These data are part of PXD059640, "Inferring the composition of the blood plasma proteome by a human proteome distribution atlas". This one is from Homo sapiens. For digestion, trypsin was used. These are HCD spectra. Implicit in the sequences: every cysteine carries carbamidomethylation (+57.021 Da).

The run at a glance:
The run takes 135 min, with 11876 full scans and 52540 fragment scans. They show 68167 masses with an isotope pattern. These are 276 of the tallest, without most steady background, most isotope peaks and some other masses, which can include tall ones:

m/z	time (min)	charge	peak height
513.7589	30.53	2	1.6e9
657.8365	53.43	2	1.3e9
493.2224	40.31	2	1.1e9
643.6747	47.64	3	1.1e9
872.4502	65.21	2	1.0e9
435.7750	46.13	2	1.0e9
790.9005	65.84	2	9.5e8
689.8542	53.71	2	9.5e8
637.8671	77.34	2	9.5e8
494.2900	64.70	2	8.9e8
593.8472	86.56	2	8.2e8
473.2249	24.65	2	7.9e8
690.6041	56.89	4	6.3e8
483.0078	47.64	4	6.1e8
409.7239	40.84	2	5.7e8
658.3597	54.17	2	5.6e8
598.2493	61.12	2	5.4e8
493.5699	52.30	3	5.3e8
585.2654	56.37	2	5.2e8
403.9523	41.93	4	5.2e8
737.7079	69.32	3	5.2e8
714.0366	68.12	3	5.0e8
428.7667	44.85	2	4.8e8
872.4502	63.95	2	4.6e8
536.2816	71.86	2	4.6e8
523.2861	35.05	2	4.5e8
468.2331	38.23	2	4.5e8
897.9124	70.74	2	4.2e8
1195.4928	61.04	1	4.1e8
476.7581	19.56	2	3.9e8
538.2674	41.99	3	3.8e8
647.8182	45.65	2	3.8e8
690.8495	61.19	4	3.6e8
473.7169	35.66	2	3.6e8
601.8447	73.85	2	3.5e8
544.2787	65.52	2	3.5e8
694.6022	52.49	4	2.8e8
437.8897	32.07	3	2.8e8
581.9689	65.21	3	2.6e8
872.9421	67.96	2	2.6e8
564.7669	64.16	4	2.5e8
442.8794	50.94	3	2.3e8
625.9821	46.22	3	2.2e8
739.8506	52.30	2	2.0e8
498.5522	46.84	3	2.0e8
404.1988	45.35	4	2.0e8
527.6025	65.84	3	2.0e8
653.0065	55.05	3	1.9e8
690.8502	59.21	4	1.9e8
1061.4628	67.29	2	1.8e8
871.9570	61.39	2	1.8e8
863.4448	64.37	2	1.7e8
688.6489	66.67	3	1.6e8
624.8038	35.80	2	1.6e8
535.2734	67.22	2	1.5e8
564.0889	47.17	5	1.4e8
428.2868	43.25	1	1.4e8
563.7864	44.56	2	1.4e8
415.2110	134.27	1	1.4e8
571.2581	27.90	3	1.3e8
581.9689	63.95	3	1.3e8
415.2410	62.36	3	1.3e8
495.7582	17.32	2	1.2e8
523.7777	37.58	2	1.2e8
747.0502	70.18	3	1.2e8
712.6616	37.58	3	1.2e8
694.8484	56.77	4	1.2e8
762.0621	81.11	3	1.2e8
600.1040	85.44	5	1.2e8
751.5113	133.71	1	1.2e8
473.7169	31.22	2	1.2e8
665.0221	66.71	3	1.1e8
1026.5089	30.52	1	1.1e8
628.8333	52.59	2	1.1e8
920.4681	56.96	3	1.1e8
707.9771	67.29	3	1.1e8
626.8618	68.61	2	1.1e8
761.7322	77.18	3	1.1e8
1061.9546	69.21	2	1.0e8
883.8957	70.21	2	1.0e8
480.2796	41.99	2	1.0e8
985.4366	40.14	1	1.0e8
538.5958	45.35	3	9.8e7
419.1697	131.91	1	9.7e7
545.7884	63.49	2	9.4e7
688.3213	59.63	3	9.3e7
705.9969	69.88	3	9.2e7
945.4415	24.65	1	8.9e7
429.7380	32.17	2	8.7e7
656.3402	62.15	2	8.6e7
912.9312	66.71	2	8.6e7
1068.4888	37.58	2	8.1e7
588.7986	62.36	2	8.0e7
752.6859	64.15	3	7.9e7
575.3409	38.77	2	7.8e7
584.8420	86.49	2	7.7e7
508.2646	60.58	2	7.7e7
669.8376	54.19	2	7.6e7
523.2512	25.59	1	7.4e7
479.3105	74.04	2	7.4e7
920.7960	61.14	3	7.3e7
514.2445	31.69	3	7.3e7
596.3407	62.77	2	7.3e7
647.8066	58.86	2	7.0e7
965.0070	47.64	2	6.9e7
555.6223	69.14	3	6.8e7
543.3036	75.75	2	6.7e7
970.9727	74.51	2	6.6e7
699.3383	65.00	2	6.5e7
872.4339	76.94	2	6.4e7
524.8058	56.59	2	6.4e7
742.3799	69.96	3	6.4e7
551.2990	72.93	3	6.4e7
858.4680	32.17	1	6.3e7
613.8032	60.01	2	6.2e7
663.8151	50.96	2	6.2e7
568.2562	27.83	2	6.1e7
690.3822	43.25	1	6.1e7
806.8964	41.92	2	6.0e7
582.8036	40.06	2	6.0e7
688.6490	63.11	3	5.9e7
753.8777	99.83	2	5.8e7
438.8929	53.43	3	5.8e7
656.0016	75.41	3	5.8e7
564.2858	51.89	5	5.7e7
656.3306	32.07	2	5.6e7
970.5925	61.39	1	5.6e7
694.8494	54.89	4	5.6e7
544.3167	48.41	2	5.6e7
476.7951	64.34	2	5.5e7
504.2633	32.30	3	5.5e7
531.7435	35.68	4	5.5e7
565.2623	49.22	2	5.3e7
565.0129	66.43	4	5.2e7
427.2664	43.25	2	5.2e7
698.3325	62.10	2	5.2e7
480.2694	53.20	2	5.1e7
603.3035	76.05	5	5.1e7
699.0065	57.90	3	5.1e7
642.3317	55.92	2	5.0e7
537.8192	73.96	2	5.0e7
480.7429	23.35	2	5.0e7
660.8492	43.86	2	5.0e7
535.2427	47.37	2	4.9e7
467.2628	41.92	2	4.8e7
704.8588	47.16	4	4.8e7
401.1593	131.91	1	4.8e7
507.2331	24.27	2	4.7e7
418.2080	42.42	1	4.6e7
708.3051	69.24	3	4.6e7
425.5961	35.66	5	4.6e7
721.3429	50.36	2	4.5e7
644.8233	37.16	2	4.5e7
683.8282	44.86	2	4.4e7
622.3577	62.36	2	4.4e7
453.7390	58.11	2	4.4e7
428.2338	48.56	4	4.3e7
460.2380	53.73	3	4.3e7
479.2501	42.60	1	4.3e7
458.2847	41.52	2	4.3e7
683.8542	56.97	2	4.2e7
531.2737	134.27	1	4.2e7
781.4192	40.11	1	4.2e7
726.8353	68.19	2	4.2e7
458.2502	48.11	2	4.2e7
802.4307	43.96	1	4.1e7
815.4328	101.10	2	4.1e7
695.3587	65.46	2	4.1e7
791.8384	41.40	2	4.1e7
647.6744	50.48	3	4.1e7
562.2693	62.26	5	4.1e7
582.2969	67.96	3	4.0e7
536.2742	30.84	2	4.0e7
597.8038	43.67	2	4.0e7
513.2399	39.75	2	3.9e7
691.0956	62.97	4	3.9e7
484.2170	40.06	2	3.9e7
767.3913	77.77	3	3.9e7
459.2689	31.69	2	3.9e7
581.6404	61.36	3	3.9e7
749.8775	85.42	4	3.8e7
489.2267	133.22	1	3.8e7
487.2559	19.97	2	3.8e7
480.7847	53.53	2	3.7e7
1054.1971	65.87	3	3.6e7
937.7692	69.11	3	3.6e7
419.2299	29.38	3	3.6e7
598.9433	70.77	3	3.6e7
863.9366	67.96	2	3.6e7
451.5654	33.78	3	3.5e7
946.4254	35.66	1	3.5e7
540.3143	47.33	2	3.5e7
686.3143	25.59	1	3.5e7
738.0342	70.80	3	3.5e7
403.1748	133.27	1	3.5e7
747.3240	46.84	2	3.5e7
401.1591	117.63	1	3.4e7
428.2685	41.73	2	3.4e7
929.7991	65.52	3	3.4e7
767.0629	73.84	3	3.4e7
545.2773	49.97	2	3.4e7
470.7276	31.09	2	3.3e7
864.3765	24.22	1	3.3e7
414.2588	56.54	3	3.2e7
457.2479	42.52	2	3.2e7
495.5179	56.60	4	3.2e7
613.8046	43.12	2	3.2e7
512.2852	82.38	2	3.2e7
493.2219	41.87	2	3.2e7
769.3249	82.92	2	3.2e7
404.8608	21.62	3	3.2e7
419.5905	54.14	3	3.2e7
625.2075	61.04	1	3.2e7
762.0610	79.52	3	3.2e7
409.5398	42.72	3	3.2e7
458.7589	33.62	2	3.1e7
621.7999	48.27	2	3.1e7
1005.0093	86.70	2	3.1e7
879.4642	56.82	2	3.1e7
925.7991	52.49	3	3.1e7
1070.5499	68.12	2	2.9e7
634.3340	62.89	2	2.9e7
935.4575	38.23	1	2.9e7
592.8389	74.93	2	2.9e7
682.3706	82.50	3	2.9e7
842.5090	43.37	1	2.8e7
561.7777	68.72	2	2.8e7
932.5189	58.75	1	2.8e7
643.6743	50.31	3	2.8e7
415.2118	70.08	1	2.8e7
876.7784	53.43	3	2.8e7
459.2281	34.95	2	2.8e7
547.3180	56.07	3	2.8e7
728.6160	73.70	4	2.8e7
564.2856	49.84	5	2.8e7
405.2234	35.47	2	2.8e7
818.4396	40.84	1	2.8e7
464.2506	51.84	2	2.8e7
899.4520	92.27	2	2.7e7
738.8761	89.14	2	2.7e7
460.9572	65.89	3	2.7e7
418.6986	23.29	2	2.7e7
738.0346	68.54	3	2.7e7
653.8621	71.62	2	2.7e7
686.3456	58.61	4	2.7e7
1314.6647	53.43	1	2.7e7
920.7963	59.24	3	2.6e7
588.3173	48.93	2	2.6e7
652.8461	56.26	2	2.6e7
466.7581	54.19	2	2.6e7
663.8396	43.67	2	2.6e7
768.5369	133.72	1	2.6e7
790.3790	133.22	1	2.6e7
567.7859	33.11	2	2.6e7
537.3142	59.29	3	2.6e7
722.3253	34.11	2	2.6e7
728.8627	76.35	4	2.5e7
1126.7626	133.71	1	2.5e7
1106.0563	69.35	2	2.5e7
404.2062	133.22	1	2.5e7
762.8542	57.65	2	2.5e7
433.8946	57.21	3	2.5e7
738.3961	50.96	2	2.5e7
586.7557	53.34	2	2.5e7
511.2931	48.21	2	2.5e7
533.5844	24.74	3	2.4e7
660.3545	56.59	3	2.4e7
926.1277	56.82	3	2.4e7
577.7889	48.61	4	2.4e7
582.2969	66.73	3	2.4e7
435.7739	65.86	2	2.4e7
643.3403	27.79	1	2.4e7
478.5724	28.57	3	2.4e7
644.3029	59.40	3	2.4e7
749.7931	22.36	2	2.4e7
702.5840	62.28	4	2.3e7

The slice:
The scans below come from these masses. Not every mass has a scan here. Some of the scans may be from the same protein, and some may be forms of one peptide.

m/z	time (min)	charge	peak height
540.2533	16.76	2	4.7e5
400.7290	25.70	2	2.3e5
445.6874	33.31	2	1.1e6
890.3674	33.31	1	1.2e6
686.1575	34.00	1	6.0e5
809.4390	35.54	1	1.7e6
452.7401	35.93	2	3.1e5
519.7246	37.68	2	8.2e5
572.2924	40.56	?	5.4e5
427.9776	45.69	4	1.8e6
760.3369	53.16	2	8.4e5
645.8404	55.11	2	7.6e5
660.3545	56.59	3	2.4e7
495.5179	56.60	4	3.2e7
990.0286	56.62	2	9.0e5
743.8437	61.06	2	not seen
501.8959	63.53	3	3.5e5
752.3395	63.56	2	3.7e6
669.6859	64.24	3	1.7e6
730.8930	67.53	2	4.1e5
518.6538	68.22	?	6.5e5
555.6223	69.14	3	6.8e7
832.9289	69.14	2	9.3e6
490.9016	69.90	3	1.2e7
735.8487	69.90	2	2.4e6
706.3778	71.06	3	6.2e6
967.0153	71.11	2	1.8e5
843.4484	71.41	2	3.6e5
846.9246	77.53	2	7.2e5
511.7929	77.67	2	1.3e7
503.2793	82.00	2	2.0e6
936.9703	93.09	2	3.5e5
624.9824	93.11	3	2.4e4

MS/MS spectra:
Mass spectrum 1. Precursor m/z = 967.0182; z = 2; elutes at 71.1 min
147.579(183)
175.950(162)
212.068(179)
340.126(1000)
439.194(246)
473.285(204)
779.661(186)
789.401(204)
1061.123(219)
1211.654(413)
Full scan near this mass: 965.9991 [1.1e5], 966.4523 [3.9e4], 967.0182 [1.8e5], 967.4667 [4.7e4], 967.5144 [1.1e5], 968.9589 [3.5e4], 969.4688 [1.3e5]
Matched peaks: b2 (212.068), b3 (340.126), b4 (439.194), y4 (473.285), y12 (1211.654)
Best match: N[-17.0265]NQVLGIGSGSTIVHAVQR
Reliability: doubtful
Other possibilities: NN[-17.0265]QVLGIGSGSTIVHAVQR, doubtful
The fragments leave the site open.
From: Ribose-5-phosphate isomerase (RPIA, P49247), if the peptide is right

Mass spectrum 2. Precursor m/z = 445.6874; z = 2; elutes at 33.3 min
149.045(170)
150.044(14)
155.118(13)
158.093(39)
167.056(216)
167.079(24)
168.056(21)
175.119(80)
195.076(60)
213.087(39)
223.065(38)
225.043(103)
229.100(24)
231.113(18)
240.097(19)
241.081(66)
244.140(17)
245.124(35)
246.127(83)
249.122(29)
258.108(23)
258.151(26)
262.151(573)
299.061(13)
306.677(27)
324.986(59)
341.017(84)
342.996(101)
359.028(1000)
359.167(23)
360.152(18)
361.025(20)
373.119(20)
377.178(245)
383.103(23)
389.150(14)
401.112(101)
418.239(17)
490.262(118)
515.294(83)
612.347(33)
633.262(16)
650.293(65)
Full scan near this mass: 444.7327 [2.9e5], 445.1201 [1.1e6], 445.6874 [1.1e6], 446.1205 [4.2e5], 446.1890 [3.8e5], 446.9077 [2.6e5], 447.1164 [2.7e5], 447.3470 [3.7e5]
Matched peaks: y1-NH3 (158.093), y1 (175.119), a2 (213.087), b2 (241.081), y2-H2O (244.140), y2-NH3 (245.124), y2 (262.151), y3-H2O (359.167), y3-NH3 (360.152), a3 (373.119), y3 (377.178), b3-H2O (383.103), internal-CLD (389.150), b3 (401.112), y4 (490.262), y5-NH3 (633.262), y5 (650.293)
Best match: [-17.0265]-QECLDSR
Reliability: confident
Other possibilities: nothing close
From: Proteasome subunit alpha type-1 (PSMA1, P25786)

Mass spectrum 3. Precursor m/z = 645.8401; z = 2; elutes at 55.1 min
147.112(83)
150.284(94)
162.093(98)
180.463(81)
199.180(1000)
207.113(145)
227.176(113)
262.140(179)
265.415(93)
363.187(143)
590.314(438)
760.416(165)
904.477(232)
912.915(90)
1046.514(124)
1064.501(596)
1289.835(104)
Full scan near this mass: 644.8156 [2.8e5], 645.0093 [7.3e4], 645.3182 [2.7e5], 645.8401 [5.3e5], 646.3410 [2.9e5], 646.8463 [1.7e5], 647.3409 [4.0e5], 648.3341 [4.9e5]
Matched peaks: y1 (147.112), a2 (199.180), b2 (227.176), y2 (262.140), y3 (363.187), y6 (590.314), y8 (760.416), y10 (904.477), y11 (1064.501)
Best match: IICGSGLGGLTDK
Reliability: confident
Other possibilities: nothing close
From: Purine nucleoside phosphorylase (PNP, P00491)

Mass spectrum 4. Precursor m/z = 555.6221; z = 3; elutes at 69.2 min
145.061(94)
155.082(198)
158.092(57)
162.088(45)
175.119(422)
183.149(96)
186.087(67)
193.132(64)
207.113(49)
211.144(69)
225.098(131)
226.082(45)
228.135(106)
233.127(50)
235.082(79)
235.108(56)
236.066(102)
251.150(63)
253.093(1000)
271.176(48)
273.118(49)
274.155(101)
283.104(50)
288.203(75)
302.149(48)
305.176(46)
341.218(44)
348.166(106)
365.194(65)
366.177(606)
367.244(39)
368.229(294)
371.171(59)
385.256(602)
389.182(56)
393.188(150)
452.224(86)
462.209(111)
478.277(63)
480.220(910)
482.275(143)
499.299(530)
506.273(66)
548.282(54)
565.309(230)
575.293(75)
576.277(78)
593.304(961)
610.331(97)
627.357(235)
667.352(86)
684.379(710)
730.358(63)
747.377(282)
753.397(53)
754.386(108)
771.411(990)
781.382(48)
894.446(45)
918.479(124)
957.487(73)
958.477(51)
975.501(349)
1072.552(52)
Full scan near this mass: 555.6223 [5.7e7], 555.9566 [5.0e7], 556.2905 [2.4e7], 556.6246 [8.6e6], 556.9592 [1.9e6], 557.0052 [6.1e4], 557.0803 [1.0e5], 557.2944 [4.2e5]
Matched peaks: internal-SG (145.061), internal-PG (155.082), y1-NH3 (158.092), y1 (175.119), internal-LP-CO (183.149), internal-GQ (186.087), y3^2 (193.132), internal-FS-CO (207.113), internal-LP (211.144), a2 (225.098), internal-IN (228.135), b2-H2O (235.082), internal-FS (235.108), internal-HI (251.150), b2 (253.093), y2-NH3 (271.176), internal-SGQ (273.118), y2 (288.203), internal-PGF (302.149), internal-INL (341.218), b3-H2O (348.166), internal-HIN (365.194), b3 (366.177), y3-H2O (367.244), y3-NH3 (368.229), y3 (385.256), internal-PGFS (389.182), a4 (452.224), b4-H2O (462.209), internal-HINL (478.277), b4 (480.220), y4-NH3 (482.275), y4 (499.299), a5 (565.309), b5-H2O (575.293), b5-NH3 (576.277), b5 (593.304), y5-NH3 (610.331), y5 (627.357), y6-NH3 (667.352), y6 (684.379), b7-NH3 (730.358), b7 (747.377), y7-H2O (753.397), y7-NH3 (754.386), y7 (771.411), b8 (894.446), y8 (918.479), y9-H2O (957.487), y9-NH3 (958.477), y9 (975.501), y10 (1072.552)
Best match: DHINLPGFSGQNPLR
Reliability: confident
Other possibilities: nothing close
From: Purine nucleoside phosphorylase (PNP, P00491)

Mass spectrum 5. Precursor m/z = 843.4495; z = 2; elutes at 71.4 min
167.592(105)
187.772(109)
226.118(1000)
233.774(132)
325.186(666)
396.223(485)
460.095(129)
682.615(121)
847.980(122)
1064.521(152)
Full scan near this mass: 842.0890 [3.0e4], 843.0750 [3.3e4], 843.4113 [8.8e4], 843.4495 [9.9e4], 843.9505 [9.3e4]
Matched peaks: b2 (226.118), b3 (325.186), b4 (396.223), y11 (1064.521)
Best match: PQVAIICGSGLGGLTDK
Reliability: fairly confident
Other possibilities: nothing close
From: Purine nucleoside phosphorylase (PNP, P00491)

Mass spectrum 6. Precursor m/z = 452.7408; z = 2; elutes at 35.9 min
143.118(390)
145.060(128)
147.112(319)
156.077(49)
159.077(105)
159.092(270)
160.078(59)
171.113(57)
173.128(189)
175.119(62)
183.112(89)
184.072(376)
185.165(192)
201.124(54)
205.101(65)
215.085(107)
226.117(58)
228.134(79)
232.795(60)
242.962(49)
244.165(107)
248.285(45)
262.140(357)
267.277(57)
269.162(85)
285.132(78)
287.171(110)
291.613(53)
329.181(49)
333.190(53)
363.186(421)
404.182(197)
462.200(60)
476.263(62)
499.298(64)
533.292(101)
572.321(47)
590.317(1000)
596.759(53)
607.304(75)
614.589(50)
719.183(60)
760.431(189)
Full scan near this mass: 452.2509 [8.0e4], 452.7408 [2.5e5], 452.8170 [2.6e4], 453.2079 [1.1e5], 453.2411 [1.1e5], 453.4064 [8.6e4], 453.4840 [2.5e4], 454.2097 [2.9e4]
Relative to scan 3, the neutral mass is about 386.20 Da lighter. Recurring here: that scan's y1, y2, y3 and y6.
Matched peaks: internal-GL-CO (143.118), b2 (145.060), y1 (147.112), internal-GL (171.113), b3-H2O (184.072), internal-GLG (228.134), y2 (262.140), internal-GGLT (329.181), y3 (363.186), y4 (476.263), y5 (533.292), y6 (590.317)
Best match: GSGLGGLTDK
Reliability: confident
Other possibilities: nothing close
From: Purine nucleoside phosphorylase (PNP, P00491)

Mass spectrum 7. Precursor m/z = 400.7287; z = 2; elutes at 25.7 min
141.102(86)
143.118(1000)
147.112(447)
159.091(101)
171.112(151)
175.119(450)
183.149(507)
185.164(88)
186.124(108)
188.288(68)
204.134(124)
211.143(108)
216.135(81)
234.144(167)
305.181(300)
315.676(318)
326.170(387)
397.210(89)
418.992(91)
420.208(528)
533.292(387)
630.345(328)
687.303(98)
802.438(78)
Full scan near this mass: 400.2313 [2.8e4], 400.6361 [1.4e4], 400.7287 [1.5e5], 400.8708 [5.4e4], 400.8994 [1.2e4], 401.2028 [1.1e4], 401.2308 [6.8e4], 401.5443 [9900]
Matched peaks: a2 (143.118), y1 (147.112), b2 (171.112), internal-PL-CO (183.149), internal-PL (211.143), y2-H2O (216.135), y2 (234.144), y3 (305.181), y6^2 (315.676), internal-PLN[+0.9840] (326.170), internal-PLN[+0.9840]A (397.210), y4 (420.208), y5 (533.292), y6 (630.345)
Best match: AVPLN[+0.9840]ASK
Reliability: confident
Other possibilities: nothing close
From: Vesicle-associated membrane protein-associated protein A (VAPA, Q9P0L0)

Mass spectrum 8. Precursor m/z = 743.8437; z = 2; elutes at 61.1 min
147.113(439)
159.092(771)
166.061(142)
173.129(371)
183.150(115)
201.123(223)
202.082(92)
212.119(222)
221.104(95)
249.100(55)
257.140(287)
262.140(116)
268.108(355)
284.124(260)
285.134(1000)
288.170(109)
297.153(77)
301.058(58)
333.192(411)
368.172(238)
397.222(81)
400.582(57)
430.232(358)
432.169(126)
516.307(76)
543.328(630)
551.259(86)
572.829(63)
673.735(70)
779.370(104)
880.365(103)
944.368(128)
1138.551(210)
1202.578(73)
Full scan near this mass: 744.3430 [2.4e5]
Matched peaks: y1 (147.113), immonium W (159.092), a2 (257.140), b2 (285.134), y2 (333.192), b3-CH4SO (368.172), internal-PLW (397.222), b3 (432.169), y4 (543.328), b7-CH4SO (880.365), b7 (944.368), y9-CH4SO (1138.551)
Best match: FHM[+15.9949]YEGYPLWK
Reliability: confident
Other possibilities: nothing close
From: Purine nucleoside phosphorylase (PNP, P00491)

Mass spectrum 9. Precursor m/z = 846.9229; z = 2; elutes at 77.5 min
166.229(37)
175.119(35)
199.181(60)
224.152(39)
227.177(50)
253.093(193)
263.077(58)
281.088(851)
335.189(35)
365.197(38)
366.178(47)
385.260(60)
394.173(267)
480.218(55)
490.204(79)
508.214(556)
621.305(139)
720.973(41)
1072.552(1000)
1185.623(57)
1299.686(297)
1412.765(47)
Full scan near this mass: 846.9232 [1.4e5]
Matched peaks: y1 (175.119), a2 (253.093), b2-H2O (263.077), b2 (281.088), a3 (366.178), y3 (385.260), b3 (394.173), a4 (480.218), b4-H2O (490.204), b4 (508.214), b5 (621.305), y10 (1072.552), y11 (1185.623), y12 (1299.686), y13 (1412.765)
Best match: [+27.9949]-DHINLPGFSGQNPLR
Reliability: doubtful
Other possibilities: nothing close
From: Purine nucleoside phosphorylase (PNP, P00491), if the peptide is right

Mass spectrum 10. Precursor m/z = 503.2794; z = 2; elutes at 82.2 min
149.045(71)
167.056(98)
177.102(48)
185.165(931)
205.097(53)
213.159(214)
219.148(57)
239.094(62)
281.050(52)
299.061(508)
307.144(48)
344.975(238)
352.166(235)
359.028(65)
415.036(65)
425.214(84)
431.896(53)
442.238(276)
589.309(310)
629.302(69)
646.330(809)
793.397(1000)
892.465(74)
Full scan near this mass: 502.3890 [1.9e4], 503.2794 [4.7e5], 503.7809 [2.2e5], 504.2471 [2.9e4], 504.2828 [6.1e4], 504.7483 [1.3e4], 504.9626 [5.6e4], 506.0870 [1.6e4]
Matched peaks: internal-FG-CO (177.102), a2 (185.165), internal-FG (205.097), b2 (213.159), internal-FGF (352.166), y4-NH3 (425.214), y4 (442.238), y5 (589.309), y6-NH3 (629.302), y6 (646.330), y7 (793.397), y8 (892.465)
Best match: LVFGFLN[-17.0265]GR
Reliability: leaning
Other possibilities: nothing close
From: Purine nucleoside phosphorylase (PNP, P00491), if the peptide is right

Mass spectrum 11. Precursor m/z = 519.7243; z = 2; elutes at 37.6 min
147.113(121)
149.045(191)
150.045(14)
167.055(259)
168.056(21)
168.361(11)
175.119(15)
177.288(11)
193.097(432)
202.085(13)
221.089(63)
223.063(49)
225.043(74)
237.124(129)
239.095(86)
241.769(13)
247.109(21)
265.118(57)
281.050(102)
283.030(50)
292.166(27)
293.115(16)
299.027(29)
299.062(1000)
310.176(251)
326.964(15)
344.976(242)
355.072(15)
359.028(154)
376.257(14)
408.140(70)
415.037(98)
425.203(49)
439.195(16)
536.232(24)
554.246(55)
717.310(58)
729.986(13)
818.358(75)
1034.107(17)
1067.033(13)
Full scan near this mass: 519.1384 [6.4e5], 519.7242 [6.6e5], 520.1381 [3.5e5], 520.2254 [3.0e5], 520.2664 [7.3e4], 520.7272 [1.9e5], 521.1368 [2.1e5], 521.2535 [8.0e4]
Matched peaks: y1 (147.113), a2 (193.097), b2 (221.089), y2-H2O (292.166), y2 (310.176), internal-YED (408.140), y3 (425.203), y4-H2O (536.232), y4 (554.246), y5 (717.310), y6 (818.358)
Best match: GYTYEDYK
Reliability: confident
Other possibilities: nothing close
From: Purine nucleoside phosphorylase (PNP, P00491)

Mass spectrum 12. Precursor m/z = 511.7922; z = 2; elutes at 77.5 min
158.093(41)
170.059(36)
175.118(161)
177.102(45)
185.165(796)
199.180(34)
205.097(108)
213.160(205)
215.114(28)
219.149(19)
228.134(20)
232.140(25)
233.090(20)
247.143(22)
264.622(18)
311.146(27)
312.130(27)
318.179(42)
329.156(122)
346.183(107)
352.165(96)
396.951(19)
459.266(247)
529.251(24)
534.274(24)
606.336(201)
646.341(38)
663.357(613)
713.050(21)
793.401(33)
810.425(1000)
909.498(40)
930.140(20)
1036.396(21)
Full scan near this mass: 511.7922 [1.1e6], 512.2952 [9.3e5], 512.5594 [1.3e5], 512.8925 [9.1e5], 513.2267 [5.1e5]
Matched peaks: y1-NH3 (158.093), y1 (175.118), internal-FG-CO (177.102), a2 (185.165), internal-FG (205.097), b2 (213.160), y2-NH3 (215.114), internal-VF-CO (219.149), internal-LN (228.134), y2 (232.140), internal-VF (247.143), internal-GFL (318.179), y3-NH3 (329.156), y3 (346.183), internal-FGF (352.165), y4 (459.266), y5 (606.336), y6 (663.357), y7-NH3 (793.401), y7 (810.425), y8 (909.498)
Best match: LVFGFLNGR
Reliability: confident
Other possibilities: nothing close
From: Purine nucleoside phosphorylase (PNP, P00491)

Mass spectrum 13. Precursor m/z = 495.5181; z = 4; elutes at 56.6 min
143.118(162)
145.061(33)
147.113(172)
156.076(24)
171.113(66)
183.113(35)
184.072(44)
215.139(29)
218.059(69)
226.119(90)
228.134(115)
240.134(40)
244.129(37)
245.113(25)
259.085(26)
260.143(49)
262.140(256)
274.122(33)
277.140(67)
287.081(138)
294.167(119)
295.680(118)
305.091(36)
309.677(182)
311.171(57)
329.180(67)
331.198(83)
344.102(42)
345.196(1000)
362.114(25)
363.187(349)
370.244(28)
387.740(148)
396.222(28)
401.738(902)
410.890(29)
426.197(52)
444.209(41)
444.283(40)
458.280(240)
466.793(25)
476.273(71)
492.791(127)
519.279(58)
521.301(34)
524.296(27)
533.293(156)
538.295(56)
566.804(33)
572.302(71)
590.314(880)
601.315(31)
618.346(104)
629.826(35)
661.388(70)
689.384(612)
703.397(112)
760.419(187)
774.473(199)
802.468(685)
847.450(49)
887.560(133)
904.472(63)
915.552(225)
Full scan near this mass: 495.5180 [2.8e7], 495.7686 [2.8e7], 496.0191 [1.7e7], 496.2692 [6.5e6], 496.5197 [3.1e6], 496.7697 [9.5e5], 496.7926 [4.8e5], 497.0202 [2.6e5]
Against scan 5, the neutral mass is about 293.16 Da heavier. Moved by the same mass: that scan's b2 to 519.279 (b4 here), b3 to 618.346 (b5 here), b4 to 689.384 (b6 here).
Matched peaks: internal-VA-CO (143.118), internal-GS (145.061), y1 (147.113), internal-VA (171.113), internal-LT (215.139), internal-CG (218.059), internal-PQ (226.119), internal-QV (228.134), y2-H2O (244.129), y2-NH3 (245.113), b4^2 (260.143), y2 (262.140), internal-IC (274.122), b2-NH3 (277.140), internal-CGS-H2O (287.081), b2 (294.167), internal-CGS (305.091), b5^2 (309.677), internal-GGLT (329.180), b6^2 (345.196), internal-CGSG (362.114), y3 (363.187), internal-PQVA (396.222), b7^2 (401.738), b8^2 (458.280), y4 (476.273), b4 (519.279), y5 (533.293), b9^2 (538.295), b10^2 (566.804), y6-H2O (572.302), y6 (590.314), b5-NH3 (601.315), b5 (618.346), b12-H2O^2 (629.826), a6 (661.388), b6 (689.384), y7 (703.397), y8 (760.419), a7 (774.473), b7 (802.468), y9 (847.450), a8 (887.560), y10 (904.472), b8 (915.552)
Best match: HRPQVAIICGSGLGGLTDK
Reliability: confident
Other possibilities: nothing close
From: Purine nucleoside phosphorylase (PNP, P00491)

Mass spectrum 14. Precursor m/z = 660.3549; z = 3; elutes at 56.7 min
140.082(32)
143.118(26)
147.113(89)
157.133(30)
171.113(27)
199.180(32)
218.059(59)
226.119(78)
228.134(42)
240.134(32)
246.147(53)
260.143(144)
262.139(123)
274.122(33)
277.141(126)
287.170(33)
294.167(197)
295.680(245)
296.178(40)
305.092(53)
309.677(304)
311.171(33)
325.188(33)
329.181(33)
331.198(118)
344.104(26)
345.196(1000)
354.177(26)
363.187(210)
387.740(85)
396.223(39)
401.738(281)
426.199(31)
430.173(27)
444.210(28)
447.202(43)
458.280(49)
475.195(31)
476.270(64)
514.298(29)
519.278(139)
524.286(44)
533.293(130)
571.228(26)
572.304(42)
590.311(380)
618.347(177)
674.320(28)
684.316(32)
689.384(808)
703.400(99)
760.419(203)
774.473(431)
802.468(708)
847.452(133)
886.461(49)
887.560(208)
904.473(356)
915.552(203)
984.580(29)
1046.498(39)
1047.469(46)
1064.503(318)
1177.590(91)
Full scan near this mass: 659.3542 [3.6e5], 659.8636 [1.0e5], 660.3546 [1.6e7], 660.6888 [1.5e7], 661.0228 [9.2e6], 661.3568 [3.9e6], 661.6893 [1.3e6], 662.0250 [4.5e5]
The same neutral mass as scan 13, in a different charge state and at about the same time. The peaks in common include scan 13's y3, y4, y5, y6, y7, y8, y9 and y10.
Matched peaks: internal-VA-CO (143.118), y1 (147.113), internal-VA (171.113), internal-CG (218.059), internal-PQ (226.119), internal-QV (228.134), b4^2 (260.143), y2 (262.139), internal-IC (274.122), b2-NH3 (277.141), b2 (294.167), internal-CGS (305.092), b5^2 (309.677), internal-PQV (325.188), internal-GGLT (329.181), b6^2 (345.196), y3 (363.187), internal-PQVA (396.223), b7^2 (401.738), b8^2 (458.280), y4 (476.270), b4 (519.278), y5 (533.293), y6-H2O (572.304), y6 (590.311), b5 (618.347), b6 (689.384), y7 (703.400), y8 (760.419), a7 (774.473), b7 (802.468), y9 (847.452), y10-H2O (886.461), a8 (887.560), y10 (904.473), b8 (915.552), y11-H2O (1046.498), y11-NH3 (1047.469), y11 (1064.503), y12 (1177.590)
Best match: HRPQVAIICGSGLGGLTDK
Reliability: confident
Other possibilities: nothing close
From: Purine nucleoside phosphorylase (PNP, P00491)

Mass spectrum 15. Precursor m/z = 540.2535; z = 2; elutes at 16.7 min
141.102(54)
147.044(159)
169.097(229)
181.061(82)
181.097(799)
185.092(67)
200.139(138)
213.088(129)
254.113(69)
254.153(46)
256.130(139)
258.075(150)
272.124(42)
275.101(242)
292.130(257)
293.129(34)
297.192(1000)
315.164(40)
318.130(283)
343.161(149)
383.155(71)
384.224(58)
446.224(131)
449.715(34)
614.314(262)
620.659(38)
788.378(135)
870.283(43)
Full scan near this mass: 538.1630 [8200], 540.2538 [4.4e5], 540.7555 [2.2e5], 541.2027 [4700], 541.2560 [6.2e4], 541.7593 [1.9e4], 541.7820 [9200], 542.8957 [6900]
Matched peaks: internal-SSP-H2O (254.113), internal-SPA (256.130), internal-SSP (272.124), b2-NH3 (275.101), b2 (292.130), internal-PAK (297.192), y3 (318.130), internal-SSPA (343.161), internal-SPAK (384.224), y4 (446.224), y9-H2O^2 (449.715), y6 (614.314), y8 (788.378)
Best match: YQSSPAKPDS
Reliability: fairly confident
Other possibilities: nothing close
From: Band 3 anion transport protein (SLC4A1, P02730)

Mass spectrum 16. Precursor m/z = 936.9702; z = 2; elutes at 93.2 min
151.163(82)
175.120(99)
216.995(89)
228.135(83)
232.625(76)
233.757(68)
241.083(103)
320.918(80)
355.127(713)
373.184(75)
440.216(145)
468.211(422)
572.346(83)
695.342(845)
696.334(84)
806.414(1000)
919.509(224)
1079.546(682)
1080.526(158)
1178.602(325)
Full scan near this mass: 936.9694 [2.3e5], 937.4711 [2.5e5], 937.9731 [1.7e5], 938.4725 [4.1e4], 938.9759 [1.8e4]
Matched peaks: y1 (175.120), internal-NL (228.135), b2 (241.083), b3 (355.127), a4 (440.216), b4 (468.211), b6 (695.342), y7 (806.414), y8 (919.509), y9 (1079.546), y10 (1178.602)
Best match: [-17.0265]-QENLNLVCIPTSFQAR
Reliability: confident
Other possibilities: nothing close
From: Ribose-5-phosphate isomerase (RPIA, P49247)

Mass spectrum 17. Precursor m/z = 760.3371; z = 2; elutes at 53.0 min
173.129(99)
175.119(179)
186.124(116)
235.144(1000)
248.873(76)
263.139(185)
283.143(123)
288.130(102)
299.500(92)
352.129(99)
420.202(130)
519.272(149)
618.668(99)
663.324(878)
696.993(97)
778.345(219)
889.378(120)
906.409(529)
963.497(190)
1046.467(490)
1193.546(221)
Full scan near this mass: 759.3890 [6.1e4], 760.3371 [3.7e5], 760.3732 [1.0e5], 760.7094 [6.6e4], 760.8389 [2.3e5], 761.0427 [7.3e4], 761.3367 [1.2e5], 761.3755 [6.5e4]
Matched peaks: y1 (175.119), a2 (235.144), b2 (263.139), y3 (420.202), y4 (519.272), y6 (663.324), y7 (778.345), y8-NH3 (889.378), y8 (906.409), y10-CH4SO (1046.467)
Best match: VYFGM[+15.9949]QDGSVNMR
Reliability: confident
Other possibilities: nothing close
From: Ribose-5-phosphate isomerase (RPIA, P49247)

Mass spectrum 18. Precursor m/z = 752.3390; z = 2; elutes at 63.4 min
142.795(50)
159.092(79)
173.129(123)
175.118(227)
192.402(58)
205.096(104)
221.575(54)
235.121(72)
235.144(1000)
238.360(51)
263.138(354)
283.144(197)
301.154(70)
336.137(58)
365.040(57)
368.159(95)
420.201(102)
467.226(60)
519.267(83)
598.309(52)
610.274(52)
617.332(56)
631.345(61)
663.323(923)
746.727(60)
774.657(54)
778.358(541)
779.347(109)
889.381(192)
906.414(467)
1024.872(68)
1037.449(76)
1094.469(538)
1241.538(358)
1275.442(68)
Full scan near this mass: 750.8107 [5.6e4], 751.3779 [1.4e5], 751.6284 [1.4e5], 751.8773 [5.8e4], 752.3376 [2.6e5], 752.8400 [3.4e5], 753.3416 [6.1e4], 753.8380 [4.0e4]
Compared with scan 17, this peptide measures about 16.00 Da lighter. Recurring here: that scan's b2, y1, y3, y4, y6 and y8.
Matched peaks: y1 (175.118), internal-FG (205.096), a2 (235.144), b2 (263.138), internal-FGM (336.137), internal-YFG (368.159), y3 (420.201), b4 (467.226), y4 (519.267), y6 (663.323), y8-NH3 (889.381), y8 (906.414), y9 (1037.449), y10 (1094.469), y11 (1241.538)
Best match: VYFGMQDGSVNMR
Reliability: confident
Other possibilities: nothing close
From: Ribose-5-phosphate isomerase (RPIA, P49247)

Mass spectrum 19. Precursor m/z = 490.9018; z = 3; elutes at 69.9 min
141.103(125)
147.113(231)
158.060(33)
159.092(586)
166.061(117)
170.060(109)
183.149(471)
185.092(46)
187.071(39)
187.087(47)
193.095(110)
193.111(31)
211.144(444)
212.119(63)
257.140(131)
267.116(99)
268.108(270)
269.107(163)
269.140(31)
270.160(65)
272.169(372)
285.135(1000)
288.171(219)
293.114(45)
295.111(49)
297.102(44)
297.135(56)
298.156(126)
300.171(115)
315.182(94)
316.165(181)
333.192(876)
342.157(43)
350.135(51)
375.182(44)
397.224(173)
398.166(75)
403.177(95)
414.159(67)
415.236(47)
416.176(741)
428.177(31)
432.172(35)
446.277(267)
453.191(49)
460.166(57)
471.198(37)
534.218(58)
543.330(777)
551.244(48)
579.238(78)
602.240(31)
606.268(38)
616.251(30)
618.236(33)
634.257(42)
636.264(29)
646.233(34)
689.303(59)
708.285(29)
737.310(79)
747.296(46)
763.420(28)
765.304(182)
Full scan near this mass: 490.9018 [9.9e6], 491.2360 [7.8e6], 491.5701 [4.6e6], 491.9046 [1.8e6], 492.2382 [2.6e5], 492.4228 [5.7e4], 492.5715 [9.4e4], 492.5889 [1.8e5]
Relative to scan 8, this peptide measures about 15.99 Da lighter. Recurring here: that scan's b2, y1, y2 and y4. Shifted by that mass: that scan's b3 to 416.176.
Matched peaks: y1 (147.113), immonium W (159.092), internal-PL-CO (183.149), internal-EG (187.071), internal-PL (211.144), a2 (257.140), internal-MY-CO (267.116), internal-HM (269.107), y4^2 (272.169), b2 (285.135), internal-YE (293.114), internal-MY (295.111), internal-LW (300.171), y2-H2O (315.182), y2-NH3 (316.165), y2 (333.192), internal-YEG (350.135), internal-PLW (397.224), b3-H2O (398.166), b3 (416.176), internal-HMY (432.172), y3 (446.277), y4 (543.330), a4 (551.244), b4 (579.238), b5 (708.285), a6 (737.310), b6-H2O (747.296), y6 (763.420), b6 (765.304)
Best match: FHMYEGYPLWK
Reliability: confident
Other possibilities: nothing close
From: Purine nucleoside phosphorylase (PNP, P00491)

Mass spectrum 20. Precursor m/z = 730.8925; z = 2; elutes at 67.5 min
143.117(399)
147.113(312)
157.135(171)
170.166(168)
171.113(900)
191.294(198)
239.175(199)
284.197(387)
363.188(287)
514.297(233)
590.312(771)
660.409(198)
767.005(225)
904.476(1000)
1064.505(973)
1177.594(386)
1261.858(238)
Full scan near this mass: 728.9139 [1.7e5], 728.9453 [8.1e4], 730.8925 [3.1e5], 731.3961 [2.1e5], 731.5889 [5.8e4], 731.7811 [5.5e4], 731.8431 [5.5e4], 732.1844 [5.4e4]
Against scan 3, this peptide measures about 170.10 Da heavier. Recurring here: scan 3's y1, y3, y6, y10 and y11.
Matched peaks: a2 (143.117), y1 (147.113), b2 (171.113), b3 (284.197), y3 (363.188), y6 (590.312), y10 (904.476), y11 (1064.505), y12 (1177.594)
Best match: VAIICGSGLGGLTDK
Reliability: confident
Other possibilities: nothing close
From: Purine nucleoside phosphorylase (PNP, P00491)

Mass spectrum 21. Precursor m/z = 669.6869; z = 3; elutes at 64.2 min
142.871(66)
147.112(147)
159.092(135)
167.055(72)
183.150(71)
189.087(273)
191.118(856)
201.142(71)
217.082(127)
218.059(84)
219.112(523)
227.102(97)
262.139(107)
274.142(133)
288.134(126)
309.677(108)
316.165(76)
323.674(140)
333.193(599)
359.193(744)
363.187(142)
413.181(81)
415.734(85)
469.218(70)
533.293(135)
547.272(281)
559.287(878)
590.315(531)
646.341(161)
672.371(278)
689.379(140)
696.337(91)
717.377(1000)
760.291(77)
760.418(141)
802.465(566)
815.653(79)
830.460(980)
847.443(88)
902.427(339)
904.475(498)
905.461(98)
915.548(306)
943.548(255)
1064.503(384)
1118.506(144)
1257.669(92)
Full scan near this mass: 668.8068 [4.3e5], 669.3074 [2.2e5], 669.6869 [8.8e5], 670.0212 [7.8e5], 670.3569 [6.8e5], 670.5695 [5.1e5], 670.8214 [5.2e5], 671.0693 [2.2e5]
Relative to scan 13, the neutral mass is about 28.00 Da heavier. The peaks in common include that scan's y1, y2, y3, y5, y6, y8, y9 and y10. Shifted by that mass, divided by the ion's charge: scan 13's b4 to 547.272, b4^2 to 274.142, b5 to 646.341, b5^2 to 323.674, b6 to 717.377.
Matched peaks: y1 (147.112), internal-TD-CO (189.087), internal-TD (217.082), internal-CG (218.059), y2 (262.139), b4^2 (274.142), b5^2 (323.674), b6^2 (359.193), y3 (363.187), b7^2 (415.734), y5 (533.293), b4 (547.272), y6 (590.315), b5 (646.341), a6 (689.379), b6 (717.377), y8 (760.418), a7 (802.465), b7 (830.460), y9 (847.443), y10 (904.475), a8 (915.548), b8 (943.548), y11 (1064.503)
Best match: [+27.9949]-HRPQVAIICGSGLGGLTDK
Reliability: leaning
Other possibilities: nothing close
From: Purine nucleoside phosphorylase (PNP, P00491), if the peptide is right

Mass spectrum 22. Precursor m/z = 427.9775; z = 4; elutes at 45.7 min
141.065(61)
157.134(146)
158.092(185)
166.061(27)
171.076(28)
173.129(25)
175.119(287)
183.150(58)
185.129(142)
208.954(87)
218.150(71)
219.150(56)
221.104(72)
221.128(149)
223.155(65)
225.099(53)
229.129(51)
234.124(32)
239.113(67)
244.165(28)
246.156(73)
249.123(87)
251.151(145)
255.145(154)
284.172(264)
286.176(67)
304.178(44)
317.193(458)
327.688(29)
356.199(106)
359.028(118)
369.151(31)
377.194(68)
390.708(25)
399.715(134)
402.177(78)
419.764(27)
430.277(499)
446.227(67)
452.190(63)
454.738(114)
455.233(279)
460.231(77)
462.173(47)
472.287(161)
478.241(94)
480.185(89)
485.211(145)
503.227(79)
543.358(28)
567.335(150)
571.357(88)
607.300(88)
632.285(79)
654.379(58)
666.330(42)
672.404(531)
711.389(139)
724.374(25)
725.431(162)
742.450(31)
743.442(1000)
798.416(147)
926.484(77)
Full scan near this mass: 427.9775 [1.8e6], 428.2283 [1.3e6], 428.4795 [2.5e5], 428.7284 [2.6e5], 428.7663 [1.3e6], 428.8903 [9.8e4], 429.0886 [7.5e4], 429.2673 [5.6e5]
Matched peaks: a2 (158.092), y1 (175.119), y2-NH3 (229.129), y2 (246.156), y5^2 (284.172), y3 (317.193), y6^2 (327.688), y7^2 (356.199), internal-SGSH (369.151), y8-H2O^2 (390.708), y8^2 (399.715), y4 (430.277), y9-H2O^2 (454.738), y9-NH3^2 (455.233), y5 (567.335), b6-H2O (666.330), y7 (711.389), y8 (798.416), y9 (926.484)
Best match: NAIHTFVQSGSHLAAR
Reliability: confident
Other possibilities: nothing close
From: Catalase (CAT, P04040)

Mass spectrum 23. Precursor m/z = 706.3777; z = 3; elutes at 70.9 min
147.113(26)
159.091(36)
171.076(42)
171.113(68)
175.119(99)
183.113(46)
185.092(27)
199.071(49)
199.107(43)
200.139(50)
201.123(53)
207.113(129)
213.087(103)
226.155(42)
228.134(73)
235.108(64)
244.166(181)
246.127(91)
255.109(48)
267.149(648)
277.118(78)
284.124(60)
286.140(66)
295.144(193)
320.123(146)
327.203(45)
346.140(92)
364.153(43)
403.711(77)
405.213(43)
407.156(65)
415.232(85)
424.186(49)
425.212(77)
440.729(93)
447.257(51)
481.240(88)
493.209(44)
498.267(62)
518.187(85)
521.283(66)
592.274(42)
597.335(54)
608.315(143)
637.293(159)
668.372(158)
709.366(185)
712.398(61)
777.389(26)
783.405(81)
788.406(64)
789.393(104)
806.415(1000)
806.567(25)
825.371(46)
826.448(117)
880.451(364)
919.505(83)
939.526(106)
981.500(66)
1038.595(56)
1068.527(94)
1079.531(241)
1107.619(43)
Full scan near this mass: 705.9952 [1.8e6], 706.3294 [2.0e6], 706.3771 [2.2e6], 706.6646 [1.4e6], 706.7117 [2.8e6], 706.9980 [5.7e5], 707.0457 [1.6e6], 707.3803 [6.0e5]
Against scan 16, the neutral mass is about 244.19 Da heavier. Shared peaks include that scan's y1, y7, y8 and y9. Shifted by that mass: scan 16's b4 to 712.398 (b6 here), b6 to 939.526 (b8 here).
Matched peaks: y1 (175.119), internal-PTS (286.140), internal-NLV (327.203), y7^2 (403.711), b7-NH3^2 (405.213), y4 (521.283), y5 (608.315), y6 (709.366), b6 (712.398), y7-H2O (788.406), y7-NH3 (789.393), y7 (806.415), b7 (826.448), y8 (919.505), b8 (939.526), b9 (1038.595), y9 (1079.531)
Best match: VKQENLNLVCIPTSFQAR
Reliability: confident
Other possibilities: nothing close
From: Ribose-5-phosphate isomerase (RPIA, P49247)

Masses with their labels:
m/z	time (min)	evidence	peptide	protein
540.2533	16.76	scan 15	YQSSPAKPDS	SLC4A1
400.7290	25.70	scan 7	AVPLN[+0.9840]ASK	VAPA
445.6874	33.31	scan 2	[-17.0265]-QECLDSR	PSMA1
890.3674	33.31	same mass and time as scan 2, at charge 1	[-17.0265]-QECLDSR	PSMA1
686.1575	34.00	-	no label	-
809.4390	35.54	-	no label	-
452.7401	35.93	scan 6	GSGLGGLTDK	PNP
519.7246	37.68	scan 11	GYTYEDYK	PNP
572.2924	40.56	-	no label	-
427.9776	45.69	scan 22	NAIHTFVQSGSHLAAR	CAT
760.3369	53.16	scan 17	VYFGM[+15.9949]QDGSVNMR	RPIA
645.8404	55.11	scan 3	IICGSGLGGLTDK	PNP
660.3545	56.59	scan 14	HRPQVAIICGSGLGGLTDK	PNP
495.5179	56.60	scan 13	HRPQVAIICGSGLGGLTDK	PNP
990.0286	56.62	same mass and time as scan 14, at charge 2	HRPQVAIICGSGLGGLTDK	PNP
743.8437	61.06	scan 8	FHM[+15.9949]YEGYPLWK	PNP
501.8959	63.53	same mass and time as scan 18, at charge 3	VYFGMQDGSVNMR	RPIA
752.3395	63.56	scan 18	VYFGMQDGSVNMR	RPIA
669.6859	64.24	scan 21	[+27.9949]-HRPQVAIICGSGLGGLTDK (uncertain)	PNP, if the peptide is right
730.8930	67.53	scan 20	VAIICGSGLGGLTDK	PNP
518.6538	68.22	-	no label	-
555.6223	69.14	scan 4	DHINLPGFSGQNPLR	PNP
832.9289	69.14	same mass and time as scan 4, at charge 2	DHINLPGFSGQNPLR	PNP
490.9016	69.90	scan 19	FHMYEGYPLWK	PNP
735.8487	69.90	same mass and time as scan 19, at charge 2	FHMYEGYPLWK	PNP
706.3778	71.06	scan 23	VKQENLNLVCIPTSFQAR	RPIA
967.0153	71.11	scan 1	N[-17.0265]NQVLGIGSGSTIVHAVQR (only a guess)	RPIA, if the peptide is right
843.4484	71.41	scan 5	PQVAIICGSGLGGLTDK	PNP
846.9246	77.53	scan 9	[+27.9949]-DHINLPGFSGQNPLR (only a guess)	PNP, if the peptide is right
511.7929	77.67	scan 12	LVFGFLNGR	PNP
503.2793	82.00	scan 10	LVFGFLN[-17.0265]GR (uncertain)	PNP, if the peptide is right
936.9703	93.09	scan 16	[-17.0265]-QENLNLVCIPTSFQAR	RPIA
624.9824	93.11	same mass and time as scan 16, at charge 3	[-17.0265]-QENLNLVCIPTSFQAR	RPIA

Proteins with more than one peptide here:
- Scans 3, 4, 5, 6, 8, 11, 12, 13, 14, 19 and 20: 9 peptides of Purine nucleoside phosphorylase (PNP, P00491). These scans cover residues 4-11, 23-41, 68-76, 85-95 and 134-148 of its 289 residues. Scans 9, 10 and 21 may belong here too.
- Scans 16, 17, 18 and 23: 3 peptides of Ribose-5-phosphate isomerase (RPIA, P49247). These scans cover residues 119-136 and 294-306 of its 311 residues. Scan 1 may belong here too.